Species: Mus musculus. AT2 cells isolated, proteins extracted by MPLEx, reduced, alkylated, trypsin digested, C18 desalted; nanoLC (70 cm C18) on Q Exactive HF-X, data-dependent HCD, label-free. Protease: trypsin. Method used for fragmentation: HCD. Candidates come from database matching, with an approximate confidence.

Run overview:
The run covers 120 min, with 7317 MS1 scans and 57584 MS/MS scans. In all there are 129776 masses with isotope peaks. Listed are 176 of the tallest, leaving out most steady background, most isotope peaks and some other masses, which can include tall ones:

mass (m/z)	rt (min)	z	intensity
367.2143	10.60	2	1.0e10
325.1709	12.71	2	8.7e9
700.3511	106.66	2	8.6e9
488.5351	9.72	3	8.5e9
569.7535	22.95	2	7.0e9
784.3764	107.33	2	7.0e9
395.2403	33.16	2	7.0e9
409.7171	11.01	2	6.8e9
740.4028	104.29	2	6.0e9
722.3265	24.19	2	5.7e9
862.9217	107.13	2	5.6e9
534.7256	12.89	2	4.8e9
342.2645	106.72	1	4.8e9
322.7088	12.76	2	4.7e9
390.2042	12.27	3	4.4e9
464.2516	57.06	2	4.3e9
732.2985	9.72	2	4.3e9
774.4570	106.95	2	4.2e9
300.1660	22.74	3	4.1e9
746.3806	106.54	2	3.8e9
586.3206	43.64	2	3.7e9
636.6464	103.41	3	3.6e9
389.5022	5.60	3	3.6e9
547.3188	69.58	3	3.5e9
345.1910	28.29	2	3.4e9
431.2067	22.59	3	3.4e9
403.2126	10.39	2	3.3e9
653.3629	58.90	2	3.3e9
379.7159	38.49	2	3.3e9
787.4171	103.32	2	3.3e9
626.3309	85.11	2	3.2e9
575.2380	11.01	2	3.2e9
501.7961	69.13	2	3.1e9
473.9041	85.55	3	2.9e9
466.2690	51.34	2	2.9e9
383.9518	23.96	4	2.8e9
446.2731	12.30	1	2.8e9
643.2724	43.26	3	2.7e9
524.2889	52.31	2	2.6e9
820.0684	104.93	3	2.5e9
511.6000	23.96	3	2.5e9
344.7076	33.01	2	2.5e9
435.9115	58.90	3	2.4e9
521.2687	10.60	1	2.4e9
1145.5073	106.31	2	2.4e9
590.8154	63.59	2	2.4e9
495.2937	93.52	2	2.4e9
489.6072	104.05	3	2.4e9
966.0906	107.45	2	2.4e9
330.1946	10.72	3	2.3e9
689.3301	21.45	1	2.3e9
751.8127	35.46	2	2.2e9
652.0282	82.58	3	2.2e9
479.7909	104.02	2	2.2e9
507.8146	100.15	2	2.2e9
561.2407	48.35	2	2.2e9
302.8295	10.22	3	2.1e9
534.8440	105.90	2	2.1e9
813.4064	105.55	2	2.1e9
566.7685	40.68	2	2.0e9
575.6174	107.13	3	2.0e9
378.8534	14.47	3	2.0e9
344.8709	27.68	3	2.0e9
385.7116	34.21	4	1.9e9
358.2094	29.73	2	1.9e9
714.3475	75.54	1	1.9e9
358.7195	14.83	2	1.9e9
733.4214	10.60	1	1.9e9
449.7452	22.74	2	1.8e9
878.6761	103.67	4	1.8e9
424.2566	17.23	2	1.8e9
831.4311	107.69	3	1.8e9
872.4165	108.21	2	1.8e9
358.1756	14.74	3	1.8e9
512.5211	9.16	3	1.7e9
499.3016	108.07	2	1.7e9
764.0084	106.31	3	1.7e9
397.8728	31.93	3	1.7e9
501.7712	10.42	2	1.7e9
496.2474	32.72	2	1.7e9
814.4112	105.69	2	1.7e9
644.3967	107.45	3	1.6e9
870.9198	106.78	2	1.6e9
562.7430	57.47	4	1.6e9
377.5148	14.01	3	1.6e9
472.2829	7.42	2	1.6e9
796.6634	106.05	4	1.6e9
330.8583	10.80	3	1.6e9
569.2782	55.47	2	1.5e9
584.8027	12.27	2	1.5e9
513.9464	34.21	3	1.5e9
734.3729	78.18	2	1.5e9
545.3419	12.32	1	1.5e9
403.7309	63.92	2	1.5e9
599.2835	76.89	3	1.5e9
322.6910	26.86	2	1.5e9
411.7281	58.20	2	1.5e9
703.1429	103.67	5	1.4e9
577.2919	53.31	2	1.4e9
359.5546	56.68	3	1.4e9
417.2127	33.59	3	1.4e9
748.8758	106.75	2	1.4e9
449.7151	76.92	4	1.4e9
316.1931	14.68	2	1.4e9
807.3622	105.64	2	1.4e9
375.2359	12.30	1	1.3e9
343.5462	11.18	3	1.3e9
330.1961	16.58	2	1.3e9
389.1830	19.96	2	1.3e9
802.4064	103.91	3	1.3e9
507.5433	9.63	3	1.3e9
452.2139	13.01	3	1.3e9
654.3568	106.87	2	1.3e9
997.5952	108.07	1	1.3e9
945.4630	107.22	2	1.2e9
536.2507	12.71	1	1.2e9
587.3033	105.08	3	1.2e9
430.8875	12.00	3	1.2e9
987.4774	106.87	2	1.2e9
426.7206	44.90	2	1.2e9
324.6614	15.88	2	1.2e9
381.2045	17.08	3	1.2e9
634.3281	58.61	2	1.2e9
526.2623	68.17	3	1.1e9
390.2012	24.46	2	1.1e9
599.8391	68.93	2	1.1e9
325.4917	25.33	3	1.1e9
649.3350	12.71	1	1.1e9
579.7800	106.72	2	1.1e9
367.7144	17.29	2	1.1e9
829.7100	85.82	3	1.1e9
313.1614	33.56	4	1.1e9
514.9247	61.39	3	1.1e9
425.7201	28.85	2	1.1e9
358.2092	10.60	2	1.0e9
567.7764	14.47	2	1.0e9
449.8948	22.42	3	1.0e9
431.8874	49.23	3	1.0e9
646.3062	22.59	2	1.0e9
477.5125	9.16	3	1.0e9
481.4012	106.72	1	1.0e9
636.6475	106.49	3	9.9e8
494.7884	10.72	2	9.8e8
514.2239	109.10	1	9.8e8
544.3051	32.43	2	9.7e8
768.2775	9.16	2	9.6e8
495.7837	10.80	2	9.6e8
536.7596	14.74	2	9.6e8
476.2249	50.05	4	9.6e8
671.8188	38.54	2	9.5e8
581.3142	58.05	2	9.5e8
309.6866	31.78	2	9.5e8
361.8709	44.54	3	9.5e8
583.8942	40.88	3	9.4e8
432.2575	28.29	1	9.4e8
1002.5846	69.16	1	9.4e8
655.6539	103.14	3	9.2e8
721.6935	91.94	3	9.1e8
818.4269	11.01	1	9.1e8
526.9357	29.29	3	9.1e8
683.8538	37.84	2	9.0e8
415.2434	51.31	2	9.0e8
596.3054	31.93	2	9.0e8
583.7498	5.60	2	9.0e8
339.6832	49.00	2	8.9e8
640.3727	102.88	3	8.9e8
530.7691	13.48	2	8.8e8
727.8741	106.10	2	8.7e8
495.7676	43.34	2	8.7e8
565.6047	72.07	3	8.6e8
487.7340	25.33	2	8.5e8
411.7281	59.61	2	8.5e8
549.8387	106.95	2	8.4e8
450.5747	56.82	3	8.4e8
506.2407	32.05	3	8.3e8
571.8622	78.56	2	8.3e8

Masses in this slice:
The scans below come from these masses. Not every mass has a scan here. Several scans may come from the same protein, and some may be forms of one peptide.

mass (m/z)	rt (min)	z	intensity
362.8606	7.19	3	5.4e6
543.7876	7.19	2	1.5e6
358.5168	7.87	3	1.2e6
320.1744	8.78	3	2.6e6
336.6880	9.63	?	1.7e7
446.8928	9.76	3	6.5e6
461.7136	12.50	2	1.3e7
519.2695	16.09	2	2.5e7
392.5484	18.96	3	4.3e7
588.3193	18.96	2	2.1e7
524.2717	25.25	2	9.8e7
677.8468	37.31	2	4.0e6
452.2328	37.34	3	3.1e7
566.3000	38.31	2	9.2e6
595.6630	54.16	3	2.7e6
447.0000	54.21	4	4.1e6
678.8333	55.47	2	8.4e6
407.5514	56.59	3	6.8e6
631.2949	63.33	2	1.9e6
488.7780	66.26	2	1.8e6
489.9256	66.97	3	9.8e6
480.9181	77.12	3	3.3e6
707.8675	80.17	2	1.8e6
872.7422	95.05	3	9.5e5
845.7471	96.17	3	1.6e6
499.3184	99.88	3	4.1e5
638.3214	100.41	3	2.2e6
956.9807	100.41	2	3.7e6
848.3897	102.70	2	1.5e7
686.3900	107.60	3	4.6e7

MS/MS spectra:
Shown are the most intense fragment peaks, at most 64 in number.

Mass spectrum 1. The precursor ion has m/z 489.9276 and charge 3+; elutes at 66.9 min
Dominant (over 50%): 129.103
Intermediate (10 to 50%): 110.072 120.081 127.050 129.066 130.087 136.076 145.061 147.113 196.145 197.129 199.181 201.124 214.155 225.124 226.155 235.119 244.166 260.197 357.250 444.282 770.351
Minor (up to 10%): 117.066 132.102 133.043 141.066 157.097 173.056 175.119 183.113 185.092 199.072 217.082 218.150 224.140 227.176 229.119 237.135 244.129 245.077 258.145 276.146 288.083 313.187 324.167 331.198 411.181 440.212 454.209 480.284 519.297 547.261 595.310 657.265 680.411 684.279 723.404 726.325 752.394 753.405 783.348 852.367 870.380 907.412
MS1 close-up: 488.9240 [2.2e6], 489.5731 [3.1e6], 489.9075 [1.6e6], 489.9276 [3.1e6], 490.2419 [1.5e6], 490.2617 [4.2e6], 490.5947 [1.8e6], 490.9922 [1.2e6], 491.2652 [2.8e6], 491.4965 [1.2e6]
Sequence: QLGSEC(cam)LHVSPKI - 0.90
Protein: Acyl-coenzyme A thioesterase 1 (Acot1, O55137)
Assignments: 110.072: immonium H; 132.102: y1; 133.043: immonium C(cam); 214.155: a2; 224.140: b2-18; 225.124: b2-17; 258.145: int. LGS; 260.197: y2; 313.187: int. SPK; 324.167: int. HVS; 357.250: y3; 411.181: int. C(cam)LH; 444.282: y4; 454.209: b8-18^2+; 547.261: b10-18^2+; 657.265: b6-18; 680.411: y6; 770.351: b7-18; 907.412: b8-18

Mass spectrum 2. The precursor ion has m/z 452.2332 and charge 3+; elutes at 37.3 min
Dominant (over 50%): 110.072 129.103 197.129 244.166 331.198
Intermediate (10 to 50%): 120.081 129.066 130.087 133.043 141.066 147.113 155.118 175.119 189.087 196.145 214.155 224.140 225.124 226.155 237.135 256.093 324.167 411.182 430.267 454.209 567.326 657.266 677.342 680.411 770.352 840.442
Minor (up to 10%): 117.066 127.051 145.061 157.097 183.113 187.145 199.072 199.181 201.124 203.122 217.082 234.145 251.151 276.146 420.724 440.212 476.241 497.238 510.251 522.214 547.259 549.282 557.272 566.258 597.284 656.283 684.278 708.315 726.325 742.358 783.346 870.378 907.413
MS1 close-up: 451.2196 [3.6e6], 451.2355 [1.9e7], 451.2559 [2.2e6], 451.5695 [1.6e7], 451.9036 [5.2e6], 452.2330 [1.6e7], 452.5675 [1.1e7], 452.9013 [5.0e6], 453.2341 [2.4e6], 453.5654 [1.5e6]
Against scan 1, this peptide measures about 113.08 Da lighter. Shifted by that mass: that scan's y2 to 147.113 (y1 here), y3 to 244.166 (y2 here), y4 to 331.198 (y3 here), y6 to 567.326 (y5 here).
Sequence: QLGSEC(cam)LHVSPK - 0.99
Protein: Acyl-coenzyme A thioesterase 1 (Acot1, O55137)
Assignments: 110.072: immonium H; 117.066: int. GS-28; 127.051: int. GS-18; 129.103: y1-18; 130.087: y1-17; 133.043: immonium C(cam); 145.061: int. GS; 147.113: y1; 157.097: y3-18^2+; 189.087: int. SE-28; 199.072: int. SE-18; 214.155: a2; 217.082: int. SE; 224.140: b2-18; 225.124: b2-17; 226.155: y2-18; 237.135: int. HV; 244.166: y2; 251.151: int. LH; 324.167: int. HVS; 331.198: y3; 411.182: int. C(cam)LH; 420.724: y7^2+; 430.267: y4; 454.209: b8-18^2+; 476.241: y8-18^2+; 497.238: b5-18; 510.251: int. C(cam)LHV; 547.259: b10-18^2+; 557.272: y10^2+; 567.326: y5; 657.266: b6-18; 680.411: y6; 770.352: b7-18; 840.442: y7; 907.413: b8-18

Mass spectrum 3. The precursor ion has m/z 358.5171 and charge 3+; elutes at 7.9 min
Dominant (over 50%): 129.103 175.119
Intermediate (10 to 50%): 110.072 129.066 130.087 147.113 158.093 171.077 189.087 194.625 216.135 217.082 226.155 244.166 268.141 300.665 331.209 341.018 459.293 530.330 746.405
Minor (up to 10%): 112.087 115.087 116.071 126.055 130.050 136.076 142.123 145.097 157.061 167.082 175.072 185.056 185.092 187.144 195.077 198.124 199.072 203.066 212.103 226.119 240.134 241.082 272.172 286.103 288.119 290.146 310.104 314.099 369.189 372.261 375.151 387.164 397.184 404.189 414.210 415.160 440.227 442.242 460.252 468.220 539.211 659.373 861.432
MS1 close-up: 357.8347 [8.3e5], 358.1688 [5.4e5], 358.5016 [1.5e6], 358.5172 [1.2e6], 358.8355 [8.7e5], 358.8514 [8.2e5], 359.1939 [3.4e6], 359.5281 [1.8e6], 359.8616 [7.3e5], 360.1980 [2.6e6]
Sequence: QREAEEGVR - 0.99
Protein: Plectin (Plec, Q9QXS1)
Assignments: 112.087: immonium R-17; 158.093: y1-17; 175.119: y1; 268.141: b2-17; 331.209: y3; 397.184: b3-17; 414.210: b3; 442.242: y4-18; 460.252: y4; 468.220: b4-17

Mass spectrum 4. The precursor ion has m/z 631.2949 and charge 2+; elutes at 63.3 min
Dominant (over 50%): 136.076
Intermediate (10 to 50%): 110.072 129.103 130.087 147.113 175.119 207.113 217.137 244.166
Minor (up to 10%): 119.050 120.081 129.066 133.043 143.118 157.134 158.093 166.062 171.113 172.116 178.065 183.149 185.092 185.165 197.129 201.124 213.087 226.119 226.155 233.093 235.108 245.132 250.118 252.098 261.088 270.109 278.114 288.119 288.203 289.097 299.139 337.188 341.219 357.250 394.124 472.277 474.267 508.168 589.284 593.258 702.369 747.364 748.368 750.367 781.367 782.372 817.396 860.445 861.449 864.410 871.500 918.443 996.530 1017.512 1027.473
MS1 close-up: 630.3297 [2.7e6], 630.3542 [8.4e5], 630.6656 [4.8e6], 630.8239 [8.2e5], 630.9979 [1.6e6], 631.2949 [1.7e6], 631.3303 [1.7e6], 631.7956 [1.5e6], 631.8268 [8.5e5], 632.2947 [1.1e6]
Sequence: AYYNYDDLPK - 0.99
Protein: Acyl-coenzyme A thioesterase 1 (Acot1, O55137) (or a close relative)
Assignments: 129.103: y1-18; 130.087: y1-17; 136.076: immonium Y; 147.113: y1; 207.113: a2; 226.155: y2-18; 235.108: b2; 244.166: y2; 250.118: int. YN-28; 278.114: int. YN; 357.250: y3; 394.124: int. YDD; 472.277: y4; 508.168: int. NYDD; 750.367: y6; 864.410: y7; 1027.473: y8

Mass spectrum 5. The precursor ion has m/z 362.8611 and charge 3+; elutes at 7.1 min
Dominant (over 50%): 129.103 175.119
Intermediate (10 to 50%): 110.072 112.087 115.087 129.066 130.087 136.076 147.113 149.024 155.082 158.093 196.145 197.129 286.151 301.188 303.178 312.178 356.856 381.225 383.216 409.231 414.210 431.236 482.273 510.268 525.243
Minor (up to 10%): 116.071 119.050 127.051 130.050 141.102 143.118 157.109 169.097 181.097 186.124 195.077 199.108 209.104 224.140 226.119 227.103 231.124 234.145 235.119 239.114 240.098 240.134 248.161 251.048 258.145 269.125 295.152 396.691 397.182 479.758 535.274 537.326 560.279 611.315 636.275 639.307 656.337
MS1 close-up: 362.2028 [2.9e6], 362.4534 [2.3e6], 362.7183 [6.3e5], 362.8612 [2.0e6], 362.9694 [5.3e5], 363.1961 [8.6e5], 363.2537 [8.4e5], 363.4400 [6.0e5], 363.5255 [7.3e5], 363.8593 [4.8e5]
Sequence: QLREEQQR - 0.99
Protein: Plectin (Plec, Q9QXS1)
Assignments: 112.087: immonium R-17; 157.109: y1-18; 158.093: y1-17; 175.119: y1; 224.140: b2-18; 286.151: y2-17; 303.178: y2; 356.856: prec-18^3+; 381.225: b3-17; 414.210: y3-17; 431.236: y3; 479.758: y7^2+; 510.268: b4-17; 560.279: y4; 639.307: b5-17; 656.337: b5

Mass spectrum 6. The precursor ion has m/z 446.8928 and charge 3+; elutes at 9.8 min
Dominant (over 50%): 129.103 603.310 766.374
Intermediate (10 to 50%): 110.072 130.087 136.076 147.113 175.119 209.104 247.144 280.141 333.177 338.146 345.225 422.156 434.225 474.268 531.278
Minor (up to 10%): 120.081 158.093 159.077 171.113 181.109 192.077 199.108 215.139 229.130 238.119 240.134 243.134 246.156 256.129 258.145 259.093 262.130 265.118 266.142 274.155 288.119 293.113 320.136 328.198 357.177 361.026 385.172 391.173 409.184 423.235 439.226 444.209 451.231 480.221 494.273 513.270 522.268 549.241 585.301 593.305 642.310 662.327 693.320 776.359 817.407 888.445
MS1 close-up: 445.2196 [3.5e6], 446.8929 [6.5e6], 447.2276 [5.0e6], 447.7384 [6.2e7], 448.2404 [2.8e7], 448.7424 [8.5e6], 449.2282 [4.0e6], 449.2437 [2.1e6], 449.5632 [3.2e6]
Sequence: IEAHAASQPTGEK - 0.99
Protein: Zinc transporter ZIP4 (Slc39a4, Q78IQ7)
Assignments: 110.072: immonium H; 129.103: y1-18; 130.087: y1-17; 147.113: y1; 209.104: y4-17^2+; 215.139: a2; 238.119: int. PTG-18; 243.134: b2; 256.129: int. PTG; 258.145: y2-18; 266.142: y5^2+; 280.141: int. AHA; 288.119: int. TGE; 320.136: int. EAH-18; 333.177: y3; 338.146: int. EAH; 385.172: int. PTGE; 409.184: int. EAHA; 423.235: a4; 434.225: y4; 451.231: b4; 494.273: a5; 513.270: y5-18; 522.268: b5; 531.278: y5; 593.305: b6; 642.310: y6-17; 662.327: b7-18; 817.407: y8; 888.445: y9
Looks chimeric with: KYEEVAR [z=2] - 175.119: y1; 246.156: y2; 345.225: y3; 474.268: y4; 603.310: y5; 766.374: y6

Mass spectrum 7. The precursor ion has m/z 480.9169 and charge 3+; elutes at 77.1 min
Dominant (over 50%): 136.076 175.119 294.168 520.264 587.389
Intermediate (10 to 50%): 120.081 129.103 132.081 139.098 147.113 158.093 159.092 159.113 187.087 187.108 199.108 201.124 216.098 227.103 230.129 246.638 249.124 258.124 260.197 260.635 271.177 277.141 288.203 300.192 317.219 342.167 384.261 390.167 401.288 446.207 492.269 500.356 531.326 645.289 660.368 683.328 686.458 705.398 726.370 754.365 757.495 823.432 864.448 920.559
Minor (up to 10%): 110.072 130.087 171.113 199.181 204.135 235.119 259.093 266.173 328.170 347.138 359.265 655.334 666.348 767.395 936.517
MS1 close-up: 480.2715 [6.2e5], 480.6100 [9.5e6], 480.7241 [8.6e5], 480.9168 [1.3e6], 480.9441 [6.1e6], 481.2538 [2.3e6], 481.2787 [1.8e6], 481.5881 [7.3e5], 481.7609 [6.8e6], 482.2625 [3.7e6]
Sequence: VEEFLYEKLDR - 0.99
Protein: Endophilin-B2 (Sh3glb2, Q8R3V5)
Assignments: 120.081: immonium F; 136.076: immonium Y; 158.093: y1-17; 175.119: y1; 201.124: a2; 531.326: y4; 660.368: y5; 823.432: y6; 936.517: y7
Looks chimeric with: RHPEYAVSVLLR [z=3] - 288.203: y2; 294.168: b2; 401.288: y3; 500.356: y4; 520.264: b4; 587.389: y5; 683.328: b5; 686.458: y6; 754.365: b6; 757.495: y7; 920.559: y8

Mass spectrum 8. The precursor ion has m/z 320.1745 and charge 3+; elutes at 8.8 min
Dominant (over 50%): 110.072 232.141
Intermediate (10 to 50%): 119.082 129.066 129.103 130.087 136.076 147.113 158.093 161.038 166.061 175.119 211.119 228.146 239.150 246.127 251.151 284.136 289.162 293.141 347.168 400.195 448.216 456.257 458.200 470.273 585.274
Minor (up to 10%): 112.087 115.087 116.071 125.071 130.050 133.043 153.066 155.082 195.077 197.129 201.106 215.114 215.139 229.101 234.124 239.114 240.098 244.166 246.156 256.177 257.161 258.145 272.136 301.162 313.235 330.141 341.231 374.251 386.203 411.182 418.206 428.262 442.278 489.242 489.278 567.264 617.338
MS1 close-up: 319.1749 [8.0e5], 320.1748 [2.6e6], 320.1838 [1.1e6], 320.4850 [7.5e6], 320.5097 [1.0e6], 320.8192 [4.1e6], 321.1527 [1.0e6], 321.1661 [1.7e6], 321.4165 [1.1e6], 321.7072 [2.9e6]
Sequence: ARIEAENR - 0.99
Protein: Plectin (Plec, Q9QXS1)
Assignments: 112.087: immonium R-17; 158.093: y1-17; 175.119: y1; 211.119: b2-17; 228.146: b2; 272.136: y2-17; 289.162: y2; 313.235: a3; 341.231: b3; 400.195: y3-18; 418.206: y3; 442.278: a4; 470.273: b4; 489.242: y4

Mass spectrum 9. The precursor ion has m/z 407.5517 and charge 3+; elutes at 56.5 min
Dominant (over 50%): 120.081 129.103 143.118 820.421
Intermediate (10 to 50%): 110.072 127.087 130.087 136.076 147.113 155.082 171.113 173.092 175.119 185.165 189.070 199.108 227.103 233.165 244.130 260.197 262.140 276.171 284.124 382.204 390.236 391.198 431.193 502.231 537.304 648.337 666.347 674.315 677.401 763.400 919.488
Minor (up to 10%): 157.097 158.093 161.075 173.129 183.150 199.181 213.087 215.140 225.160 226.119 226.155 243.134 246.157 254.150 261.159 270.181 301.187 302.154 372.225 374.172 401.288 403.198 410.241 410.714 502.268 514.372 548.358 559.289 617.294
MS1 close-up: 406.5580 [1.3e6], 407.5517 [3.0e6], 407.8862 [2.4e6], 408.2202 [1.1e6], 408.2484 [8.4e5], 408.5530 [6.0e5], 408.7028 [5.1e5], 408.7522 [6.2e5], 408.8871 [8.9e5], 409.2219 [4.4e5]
Sequence: MGIVGPEFKDK - 0.99
Protein: Plectin (Plec, Q9QXS1)
Assignments: 120.081: immonium F; 129.103: y1-18; 130.087: y1-17; 147.113: y1; 161.075: a2; 189.070: b2; 244.130: y2-18; 254.150: int. VGP; 262.140: y2; 270.181: int. GIV; 284.124: int. GPE; 302.154: b3; 372.225: y3-18; 374.172: int. PEF; 382.204: y6^2+; 390.236: y3; 391.198: int. FKD; 410.714: y7^2+; 431.193: int. GPEF; 502.268: int. PEFK; 537.304: y4; 617.294: int. PEFKD; 648.337: y5-18; 666.347: y5; 763.400: y6; 820.421: y7; 919.488: y8

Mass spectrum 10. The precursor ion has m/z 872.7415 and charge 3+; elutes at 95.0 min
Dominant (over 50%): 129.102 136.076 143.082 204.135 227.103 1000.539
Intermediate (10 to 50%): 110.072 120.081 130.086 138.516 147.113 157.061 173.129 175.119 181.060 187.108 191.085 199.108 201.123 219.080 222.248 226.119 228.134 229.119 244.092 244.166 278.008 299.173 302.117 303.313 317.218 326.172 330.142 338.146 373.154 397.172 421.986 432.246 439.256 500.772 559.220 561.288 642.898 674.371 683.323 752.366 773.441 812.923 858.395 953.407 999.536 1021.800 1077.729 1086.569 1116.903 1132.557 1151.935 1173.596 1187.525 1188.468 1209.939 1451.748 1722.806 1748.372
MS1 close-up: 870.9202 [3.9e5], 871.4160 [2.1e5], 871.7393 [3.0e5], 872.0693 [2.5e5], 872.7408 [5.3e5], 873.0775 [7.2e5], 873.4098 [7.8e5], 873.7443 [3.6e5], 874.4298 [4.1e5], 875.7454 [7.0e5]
Sequence: SMTAGESLYSSQNSSSPEVIEDIGK - 0.90
Protein: Immunity-related GTPase family M protein 3 (Igtp, Q9DCE9)
Assignments: 129.102: y1-18; 130.086: y1-17; 136.076: immonium Y; 147.113: y1; 187.108: y2-17; 191.085: a2; 204.135: y2; 219.080: b2; 302.117: b3-18; 317.218: y3; 326.172: int. PEV; 330.142: int. SQN; 373.154: b4-18; 432.246: y4; 439.256: int. PEVI; 559.220: b6-18; 561.288: y5; 674.371: y6; 683.323: int. PEVIED; 773.441: y7; 999.536: y9; 1000.539: y9 13C; 1086.569: y10; 1173.596: y11

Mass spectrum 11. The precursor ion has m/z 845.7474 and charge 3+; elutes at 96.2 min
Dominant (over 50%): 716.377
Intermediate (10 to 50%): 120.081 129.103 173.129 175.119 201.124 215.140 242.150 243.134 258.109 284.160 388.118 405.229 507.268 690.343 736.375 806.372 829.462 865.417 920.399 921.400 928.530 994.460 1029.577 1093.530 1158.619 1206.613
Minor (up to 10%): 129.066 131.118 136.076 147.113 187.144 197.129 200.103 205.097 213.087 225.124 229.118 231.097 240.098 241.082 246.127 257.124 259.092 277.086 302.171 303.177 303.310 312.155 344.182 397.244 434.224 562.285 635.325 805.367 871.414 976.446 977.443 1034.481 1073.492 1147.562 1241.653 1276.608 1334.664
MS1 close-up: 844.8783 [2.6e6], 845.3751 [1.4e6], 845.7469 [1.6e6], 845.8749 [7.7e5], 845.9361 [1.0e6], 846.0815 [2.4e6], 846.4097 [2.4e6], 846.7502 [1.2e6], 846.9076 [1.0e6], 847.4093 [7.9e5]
Sequence: LQEDKEQMAQQLVEETQGFQR - 0.99
Protein: Plectin (Plec, Q9QXS1)
Assignments: 120.081: immonium F; 175.119: y1; 225.124: b2-17; 242.150: b2; 303.177: y2; 507.268: y4; 635.325: y5; 736.375: y6; 865.417: y7; 871.414: b7; 976.446: y8-18; 994.460: y8; 1034.481: b18-18^2+; 1073.492: b9; 1093.530: y9; 1206.613: y10; 1334.664: y11
Looks chimeric with: TVTLELLDNGAGADATK [z=2] - 147.113: y1; 201.124: b2; 302.171: b3; 434.224: y4; 562.285: y6; 690.343: y8

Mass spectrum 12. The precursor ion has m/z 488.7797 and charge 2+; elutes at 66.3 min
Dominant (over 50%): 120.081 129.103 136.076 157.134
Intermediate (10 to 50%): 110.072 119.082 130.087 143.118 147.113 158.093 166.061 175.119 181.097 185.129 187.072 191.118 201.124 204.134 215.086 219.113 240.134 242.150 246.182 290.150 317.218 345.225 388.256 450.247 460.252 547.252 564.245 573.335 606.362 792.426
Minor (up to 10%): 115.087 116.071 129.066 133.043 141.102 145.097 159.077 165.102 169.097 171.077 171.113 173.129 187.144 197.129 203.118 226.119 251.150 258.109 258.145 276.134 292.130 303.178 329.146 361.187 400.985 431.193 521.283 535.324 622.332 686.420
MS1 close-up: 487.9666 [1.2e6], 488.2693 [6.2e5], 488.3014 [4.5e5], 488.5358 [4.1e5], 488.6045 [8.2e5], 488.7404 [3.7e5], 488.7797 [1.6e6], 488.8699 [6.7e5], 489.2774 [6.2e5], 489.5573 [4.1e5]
Sequence: ALGEAFAAVK - 0.99
Protein: Rho guanine nucleotide exchange factor 38 (Arhgef38, Q80VK6)
Assignments: 120.081: immonium F; 129.103: y1-18; 130.087: y1-17; 147.113: y1; 157.134: a2; 185.129: b2; 242.150: b3; 246.182: y2; 258.109: int. GEA; 290.150: int. AFA; 317.218: y3; 361.187: int. AFAA; 388.256: y4; 535.324: y5; 606.362: y6; 792.426: y8

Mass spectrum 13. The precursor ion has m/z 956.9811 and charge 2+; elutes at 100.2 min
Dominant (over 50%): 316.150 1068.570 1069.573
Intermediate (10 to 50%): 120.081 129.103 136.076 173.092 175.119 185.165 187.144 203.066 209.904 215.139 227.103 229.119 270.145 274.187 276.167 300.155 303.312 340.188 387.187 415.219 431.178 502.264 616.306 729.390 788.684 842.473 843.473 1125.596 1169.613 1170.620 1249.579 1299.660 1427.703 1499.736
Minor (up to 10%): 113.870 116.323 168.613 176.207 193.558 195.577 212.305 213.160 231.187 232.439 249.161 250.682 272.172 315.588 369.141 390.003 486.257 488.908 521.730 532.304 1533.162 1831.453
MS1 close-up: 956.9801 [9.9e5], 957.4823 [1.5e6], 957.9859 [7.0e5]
Sequence: SDLVAEETPELLNPETR - 0.99
Protein: Zinc transporter ZIP4 (Slc39a4, Q78IQ7)
Assignments: 175.119: y1; 203.066: b2; 276.167: y2; 300.155: int. VAE; 316.150: b3; 340.188: int. PEL; 415.219: b4; 431.178: int. AEET; 486.257: b5; 502.264: y4; 616.306: y5; 729.390: y6; 842.473: y7; 1068.570: y9; 1069.573: y9 13C; 1169.613: y10; 1170.620: y10 13C; 1427.703: y12

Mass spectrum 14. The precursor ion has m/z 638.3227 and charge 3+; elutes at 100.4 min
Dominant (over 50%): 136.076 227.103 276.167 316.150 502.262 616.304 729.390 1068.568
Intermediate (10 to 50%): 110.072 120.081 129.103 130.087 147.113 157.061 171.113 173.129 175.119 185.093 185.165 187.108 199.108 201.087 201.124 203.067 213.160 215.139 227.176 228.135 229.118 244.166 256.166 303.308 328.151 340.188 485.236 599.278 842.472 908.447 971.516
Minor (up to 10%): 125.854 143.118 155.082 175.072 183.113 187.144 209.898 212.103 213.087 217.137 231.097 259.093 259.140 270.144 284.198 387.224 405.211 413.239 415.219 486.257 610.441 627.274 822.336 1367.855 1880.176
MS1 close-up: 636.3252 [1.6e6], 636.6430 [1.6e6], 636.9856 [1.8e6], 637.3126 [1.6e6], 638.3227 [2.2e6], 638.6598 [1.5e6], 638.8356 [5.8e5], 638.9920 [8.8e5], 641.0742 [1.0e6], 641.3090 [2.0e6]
The same neutral mass as scan 13, at another charge and at about the same time. Shared peaks include scan 13's b5, y1, y2, y4, y5, y6, y7 and y9.
Sequence: SDLVAEETPELLNPETR - 0.99
Protein: Zinc transporter ZIP4 (Slc39a4, Q78IQ7)
Assignments: 143.118: int. VA-28; 171.113: int. VA; 175.072: a2; 175.119: y1; 185.165: int. LV-28; 199.108: int. TP; 201.087: int. AE; 201.124: int. DL-28; 203.067: b2; 212.103: int. NP; 213.087: int. ET-18; 213.160: int. LV; 227.103: int. PE; 227.176: int. LL; 228.135: int. LN; 229.118: int. DL; 231.097: int. ET; 259.093: int. EE; 259.140: y2-17; 276.167: y2; 284.198: int. LVA; 316.150: b3; 328.151: int. ETP; 340.188: int. PEL; 387.224: a4; 405.211: y3; 413.239: int. LVAE; 415.219: b4; 485.236: y4-17; 486.257: b5; 502.262: y4; 599.278: y5-17; 616.304: y5; 729.390: y6; 842.472: y7; 971.516: y8; 1068.568: y9

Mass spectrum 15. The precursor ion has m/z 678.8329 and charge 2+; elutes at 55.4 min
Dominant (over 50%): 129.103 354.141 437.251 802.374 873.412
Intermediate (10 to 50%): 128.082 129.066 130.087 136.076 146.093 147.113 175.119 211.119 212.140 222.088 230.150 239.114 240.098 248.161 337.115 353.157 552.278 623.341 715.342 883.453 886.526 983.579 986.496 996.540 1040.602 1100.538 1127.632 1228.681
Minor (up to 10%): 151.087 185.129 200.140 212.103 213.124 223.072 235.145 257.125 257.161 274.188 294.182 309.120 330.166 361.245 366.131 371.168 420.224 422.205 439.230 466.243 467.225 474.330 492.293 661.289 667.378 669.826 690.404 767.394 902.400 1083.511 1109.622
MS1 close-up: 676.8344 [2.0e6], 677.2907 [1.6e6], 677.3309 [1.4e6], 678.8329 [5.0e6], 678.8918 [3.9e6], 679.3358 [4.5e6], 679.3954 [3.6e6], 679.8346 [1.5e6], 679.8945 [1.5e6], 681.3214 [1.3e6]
Sequence: QQNLASYDYVR - 0.99
Protein: Plectin (Plec, Q9QXS1)
Assignments: 136.076: immonium Y; 175.119: y1; 185.129: int. LA; 239.114: b2-18; 240.098: b2-17; 257.125: b2; 257.161: y2-17; 274.188: y2; 353.157: b3-18; 354.141: b3-17; 366.131: int. SYD; 371.168: b3; 420.224: y3-17; 437.251: y3; 466.243: b4-18; 467.225: b4-17; 552.278: y4; 669.826: prec-18^2+; 715.342: y5; 802.374: y6; 873.412: y7; 902.400: b8-18; 986.496: y8; 1083.511: y9-17; 1100.538: y9

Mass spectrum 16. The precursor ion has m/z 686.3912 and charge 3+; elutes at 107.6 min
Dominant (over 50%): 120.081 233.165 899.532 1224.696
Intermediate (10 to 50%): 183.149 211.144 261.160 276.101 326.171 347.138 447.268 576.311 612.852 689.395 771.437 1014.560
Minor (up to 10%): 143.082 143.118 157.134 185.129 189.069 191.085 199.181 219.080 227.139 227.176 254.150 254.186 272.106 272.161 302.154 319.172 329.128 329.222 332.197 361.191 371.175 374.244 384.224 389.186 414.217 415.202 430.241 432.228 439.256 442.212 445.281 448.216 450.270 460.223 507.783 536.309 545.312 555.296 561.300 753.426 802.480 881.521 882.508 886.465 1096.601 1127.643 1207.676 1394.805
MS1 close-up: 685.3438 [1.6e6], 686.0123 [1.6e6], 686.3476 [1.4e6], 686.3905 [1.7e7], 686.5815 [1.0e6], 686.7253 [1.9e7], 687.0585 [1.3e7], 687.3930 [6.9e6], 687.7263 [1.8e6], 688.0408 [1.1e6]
Sequence: FILASMGIPLDPLIEGSRK - 0.99
Protein: Secretoglobin family 3A member 1 (Scgb3a1, Q920D7)
Assignments: 120.081: immonium F; 157.134: int. LA-28; 183.149: int. IP-28; 185.129: int. LA; 189.069: int. MG; 191.085: int. SM-28; 199.181: int. IL-28; 211.144: int. IP; 219.080: int. SM; 227.176: int. IL; 233.165: a2; 254.150: int. LAS-18; 261.160: b2; 272.161: int. LAS; 276.101: int. SMG; 302.154: int. MGI; 326.171: int. PLD; 347.138: int. ASMG; 374.244: b3; 389.186: int. SMGI; 430.241: y4-17; 439.256: int. IPLD; 445.281: b4; 447.268: y4; 450.270: y8^2+; 507.783: y9^2+; 536.309: int. PLDPL; 576.311: y5; 612.852: y11^2+; 689.395: y6; 802.480: y7; 881.521: y8-18; 882.508: y8-17; 899.532: y8; 1014.560: y9; 1127.643: y10; 1207.676: y11-17; 1224.696: y11; 1394.805: y13

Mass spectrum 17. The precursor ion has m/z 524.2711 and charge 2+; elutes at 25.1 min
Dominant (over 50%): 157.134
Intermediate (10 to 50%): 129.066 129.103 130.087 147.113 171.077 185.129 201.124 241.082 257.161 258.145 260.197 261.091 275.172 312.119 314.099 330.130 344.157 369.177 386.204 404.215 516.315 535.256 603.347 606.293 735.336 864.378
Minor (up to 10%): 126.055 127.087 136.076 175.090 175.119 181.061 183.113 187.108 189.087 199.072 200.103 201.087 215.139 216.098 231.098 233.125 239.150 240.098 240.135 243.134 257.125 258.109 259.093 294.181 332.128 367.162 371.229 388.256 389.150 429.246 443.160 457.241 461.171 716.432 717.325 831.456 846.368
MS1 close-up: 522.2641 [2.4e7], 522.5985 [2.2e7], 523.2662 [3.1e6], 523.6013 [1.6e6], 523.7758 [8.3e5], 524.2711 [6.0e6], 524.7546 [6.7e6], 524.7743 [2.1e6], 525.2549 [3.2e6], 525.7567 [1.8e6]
Sequence: ESDLSGAQIK - 0.99
Protein: Lamin-B1 (Lmnb1, P14733)
Assignments: 129.103: y1-18; 130.087: y1-17; 147.113: y1; 189.087: a2; 199.072: b2-18; 260.197: y2; 314.099: b3-18; 371.229: y3-17; 388.256: y3; 516.315: y5; 603.347: y6; 716.432: y7; 831.456: y8
Looks chimeric with: ALEEAMEQK [z=2] - 185.129: b2; 275.172: y2; 404.215: y3; 535.256: y4; 606.293: y5; 735.336: y6; 864.378: y7

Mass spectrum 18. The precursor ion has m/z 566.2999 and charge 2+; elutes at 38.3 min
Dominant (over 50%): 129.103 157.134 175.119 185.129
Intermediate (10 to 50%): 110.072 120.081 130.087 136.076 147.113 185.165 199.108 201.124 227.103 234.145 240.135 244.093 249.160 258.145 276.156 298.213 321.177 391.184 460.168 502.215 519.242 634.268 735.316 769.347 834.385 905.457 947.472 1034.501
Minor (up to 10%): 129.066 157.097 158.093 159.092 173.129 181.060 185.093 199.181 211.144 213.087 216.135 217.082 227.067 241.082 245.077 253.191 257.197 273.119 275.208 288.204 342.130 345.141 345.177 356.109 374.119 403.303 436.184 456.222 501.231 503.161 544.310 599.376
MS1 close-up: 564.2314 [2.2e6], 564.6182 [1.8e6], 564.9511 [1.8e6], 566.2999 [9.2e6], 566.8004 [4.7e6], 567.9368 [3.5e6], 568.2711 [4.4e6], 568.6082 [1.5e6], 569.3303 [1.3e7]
Sequence: ALLVTDQDEK - 0.99
Protein: Ubiquitin carboxyl-terminal hydrolase 8 (Usp8, Q80U87)
Assignments: 129.103: y1-18; 130.087: y1-17; 147.113: y1; 157.134: a2; 173.129: int. VT-28; 185.129: b2; 201.124: int. VT; 217.082: int. TD; 227.067: int. DE-18; 244.093: int. DQ; 245.077: int. DE; 258.145: y2-18; 276.156: y2; 298.213: b3; 345.141: int. TDQ; 391.184: y3; 460.168: int. TDQD; 501.231: y4-18; 502.215: y4-17; 519.242: y4; 634.268: y5; 735.316: y6; 834.385: y7; 947.472: y8

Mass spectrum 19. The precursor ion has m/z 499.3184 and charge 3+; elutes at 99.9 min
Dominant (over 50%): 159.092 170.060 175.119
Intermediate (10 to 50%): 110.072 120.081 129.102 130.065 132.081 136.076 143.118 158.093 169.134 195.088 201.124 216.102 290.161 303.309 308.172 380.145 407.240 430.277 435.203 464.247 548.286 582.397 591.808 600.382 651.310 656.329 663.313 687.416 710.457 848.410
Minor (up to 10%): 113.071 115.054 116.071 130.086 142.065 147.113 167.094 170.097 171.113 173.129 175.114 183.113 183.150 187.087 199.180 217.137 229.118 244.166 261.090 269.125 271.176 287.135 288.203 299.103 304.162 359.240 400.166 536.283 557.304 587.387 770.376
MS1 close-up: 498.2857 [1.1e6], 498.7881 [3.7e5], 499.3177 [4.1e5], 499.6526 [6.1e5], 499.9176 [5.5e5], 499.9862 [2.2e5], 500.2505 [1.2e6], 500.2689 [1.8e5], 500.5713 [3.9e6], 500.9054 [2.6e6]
Sequence: KVAIIGAGVSGLAAIR - 0.99
Protein: Flavin-containing monooxygenase 3 (Fmo3, P97501)
Assignments: 158.093: y1-17; 175.119: y1; 271.176: y2-17; 288.203: y2; 359.240: y3; 430.277: y4; 582.397: b6; 600.382: y6; 687.416: y7; 710.457: b8

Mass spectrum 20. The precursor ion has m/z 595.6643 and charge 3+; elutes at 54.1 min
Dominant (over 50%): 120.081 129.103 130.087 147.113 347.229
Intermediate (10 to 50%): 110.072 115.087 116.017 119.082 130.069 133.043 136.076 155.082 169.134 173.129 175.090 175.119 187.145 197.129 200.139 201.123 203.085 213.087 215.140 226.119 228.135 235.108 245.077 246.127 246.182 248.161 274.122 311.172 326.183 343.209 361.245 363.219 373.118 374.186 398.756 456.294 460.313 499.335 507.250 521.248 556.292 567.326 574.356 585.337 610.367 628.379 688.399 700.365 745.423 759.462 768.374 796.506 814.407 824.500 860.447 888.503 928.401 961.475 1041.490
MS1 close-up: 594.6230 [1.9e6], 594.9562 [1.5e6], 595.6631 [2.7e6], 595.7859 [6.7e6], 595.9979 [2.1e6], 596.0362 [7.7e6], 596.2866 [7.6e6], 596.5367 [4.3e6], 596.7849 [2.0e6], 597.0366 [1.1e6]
Sequence: TLRKEPVFNDELPAR - 0.99
Protein: Flavin-containing monooxygenase 3 (Fmo3, P97501)
Assignments: 120.081: immonium F; 175.119: y1; 187.145: a2; 197.129: b2-18; 215.140: b2; 326.183: y3-17; 343.209: y3; 363.219: b6^2+; 456.294: y4; 499.335: b4; 567.326: y5-18; 585.337: y5; 610.367: b5-18; 628.379: b5; 700.365: y6; 796.506: a7; 814.407: y7; 824.500: b7; 961.475: y8

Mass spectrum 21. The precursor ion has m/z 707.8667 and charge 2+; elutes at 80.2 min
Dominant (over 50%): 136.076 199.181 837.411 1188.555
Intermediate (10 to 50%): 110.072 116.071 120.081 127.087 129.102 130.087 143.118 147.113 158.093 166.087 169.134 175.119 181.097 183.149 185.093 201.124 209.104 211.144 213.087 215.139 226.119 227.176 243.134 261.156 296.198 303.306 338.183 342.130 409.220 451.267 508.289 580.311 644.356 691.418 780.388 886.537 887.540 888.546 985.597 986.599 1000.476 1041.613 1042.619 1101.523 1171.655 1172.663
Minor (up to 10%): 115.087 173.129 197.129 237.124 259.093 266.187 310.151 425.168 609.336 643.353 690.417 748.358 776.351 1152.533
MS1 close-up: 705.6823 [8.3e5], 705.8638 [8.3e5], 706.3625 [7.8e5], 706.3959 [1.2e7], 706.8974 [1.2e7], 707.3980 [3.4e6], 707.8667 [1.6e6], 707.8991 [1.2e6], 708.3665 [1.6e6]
Sequence: LLSTYGAEELYR - 0.99
Protein: Rho guanine nucleotide exchange factor 38 (Arhgef38, Q80VK6)
Assignments: 136.076: immonium Y; 158.093: y1-17; 175.119: y1; 199.181: a2; 227.176: b2; 296.198: b3-18; 338.183: y2; 451.267: y3; 580.311: y4; 780.388: y6; 837.411: y7; 1000.476: y8; 1101.523: y9; 1188.555: y10

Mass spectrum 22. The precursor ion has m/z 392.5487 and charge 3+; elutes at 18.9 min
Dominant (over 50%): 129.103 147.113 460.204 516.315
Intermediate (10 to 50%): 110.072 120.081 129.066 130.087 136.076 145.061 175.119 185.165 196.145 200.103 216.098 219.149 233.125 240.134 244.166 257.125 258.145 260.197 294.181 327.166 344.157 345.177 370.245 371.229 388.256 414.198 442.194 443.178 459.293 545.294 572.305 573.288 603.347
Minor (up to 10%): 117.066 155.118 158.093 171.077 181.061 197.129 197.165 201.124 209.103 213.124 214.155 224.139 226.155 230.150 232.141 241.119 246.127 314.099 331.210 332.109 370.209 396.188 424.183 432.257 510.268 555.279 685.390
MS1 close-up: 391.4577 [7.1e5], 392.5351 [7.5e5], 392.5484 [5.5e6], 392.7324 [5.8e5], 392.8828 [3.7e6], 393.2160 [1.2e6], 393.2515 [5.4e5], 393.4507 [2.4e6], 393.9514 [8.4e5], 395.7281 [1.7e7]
Against scan 17, this peptide measures about 128.10 Da heavier. Shared peaks include that scan's y1, y2, y3, y5 and y6.
Sequence: KESDLSGAQIK - 0.99
Protein: Lamin-B1 (Lmnb1, P14733)
Assignments: 117.066: int. SG-28; 129.066: int. GA; 129.103: y1-18; 130.087: y1-17; 145.061: int. SG; 147.113: y1; 200.103: int. AQ; 201.124: int. LS; 216.098: int. SGA; 230.150: y4^2+; 240.134: b2-18; 241.119: b2-17; 257.125: int. GAQ; 258.145: b2; 260.197: y2; 314.099: int. ESD-18; 327.166: b3-18; 332.109: int. ESD; 344.157: int. SGAQ; 345.177: b3; 370.209: int. GAQI; 370.245: y3-18; 371.229: y3-17; 388.256: y3; 442.194: b4-18; 443.178: b4-17; 459.293: y4; 460.204: b4; 516.315: y5; 545.294: a5; 555.279: b5-18; 573.288: b5; 603.347: y6

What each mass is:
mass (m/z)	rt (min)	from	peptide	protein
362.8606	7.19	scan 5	QLREEQQR	Plec
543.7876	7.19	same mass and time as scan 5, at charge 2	QLREEQQR	Plec
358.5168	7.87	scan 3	QREAEEGVR	Plec
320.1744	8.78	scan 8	ARIEAENR	Plec
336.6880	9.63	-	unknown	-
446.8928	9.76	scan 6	IEAHAASQPTGEK	Slc39a4
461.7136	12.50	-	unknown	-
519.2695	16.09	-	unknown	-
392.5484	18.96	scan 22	KESDLSGAQIK	Lmnb1
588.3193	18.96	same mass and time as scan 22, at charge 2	KESDLSGAQIK	Lmnb1
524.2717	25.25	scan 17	ESDLSGAQIK	Lmnb1
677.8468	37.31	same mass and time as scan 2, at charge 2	QLGSEC(cam)LHVSPK	Acot1
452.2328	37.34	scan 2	QLGSEC(cam)LHVSPK	Acot1
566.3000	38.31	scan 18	ALLVTDQDEK	Usp8
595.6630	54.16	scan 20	TLRKEPVFNDELPAR	Fmo3
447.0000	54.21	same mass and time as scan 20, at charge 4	TLRKEPVFNDELPAR	Fmo3
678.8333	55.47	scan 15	QQNLASYDYVR	Plec
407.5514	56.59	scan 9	MGIVGPEFKDK	Plec
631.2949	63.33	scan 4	AYYNYDDLPK	Acot1 (or a close relative)
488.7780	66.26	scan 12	ALGEAFAAVK	Arhgef38
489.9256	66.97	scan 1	QLGSEC(cam)LHVSPKI	Acot1
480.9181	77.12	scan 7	VEEFLYEKLDR	Sh3glb2
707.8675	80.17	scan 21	LLSTYGAEELYR	Arhgef38
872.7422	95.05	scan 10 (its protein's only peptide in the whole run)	SMTAGESLYSSQNSSSPEVIEDIGK	Igtp (rests on one peptide)
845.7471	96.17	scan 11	LQEDKEQMAQQLVEETQGFQR	Plec
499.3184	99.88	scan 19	KVAIIGAGVSGLAAIR	Fmo3
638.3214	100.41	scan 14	SDLVAEETPELLNPETR	Slc39a4
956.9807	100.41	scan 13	SDLVAEETPELLNPETR	Slc39a4
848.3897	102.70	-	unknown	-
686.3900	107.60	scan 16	FILASMGIPLDPLIEGSRK	Scgb3a1

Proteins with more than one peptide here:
- Scans 1, 2 and 4: 3 peptides of Acyl-coenzyme A thioesterase 1 (Acot1, O55137). These scans cover residues 189-198 and 407-419 of its 419 residues. 1 of the peptides could also come from a close relative.
- Scans 3, 5, 8, 9, 11 and 15: 6 peptides of Plectin (Plec, Q9QXS1). These scans cover residues 2390-2397, 2491-2511, 2674-2681, 2704-2712, 3778-3788 and 4137-4147 of its 4691 residues.
- Scans 6, 13 and 14: 2 peptides of Zinc transporter ZIP4 (Slc39a4, Q78IQ7). These scans cover residues 146-158 and 484-500 of its 660 residues.
- Scans 12 and 21: 2 peptides of Rho guanine nucleotide exchange factor 38 (Arhgef38, Q80VK6). These scans cover residues 267-276 and 576-587 of its 770 residues.
- Scans 17 and 22: 2 peptides of Lamin-B1 (Lmnb1, P14733). These scans cover residues 125-135 of its 588 residues.
- Scans 19 and 20: 2 peptides of Flavin-containing monooxygenase 3 (Fmo3, P97501). These scans cover residues 4-19 and 277-291 of its 534 residues.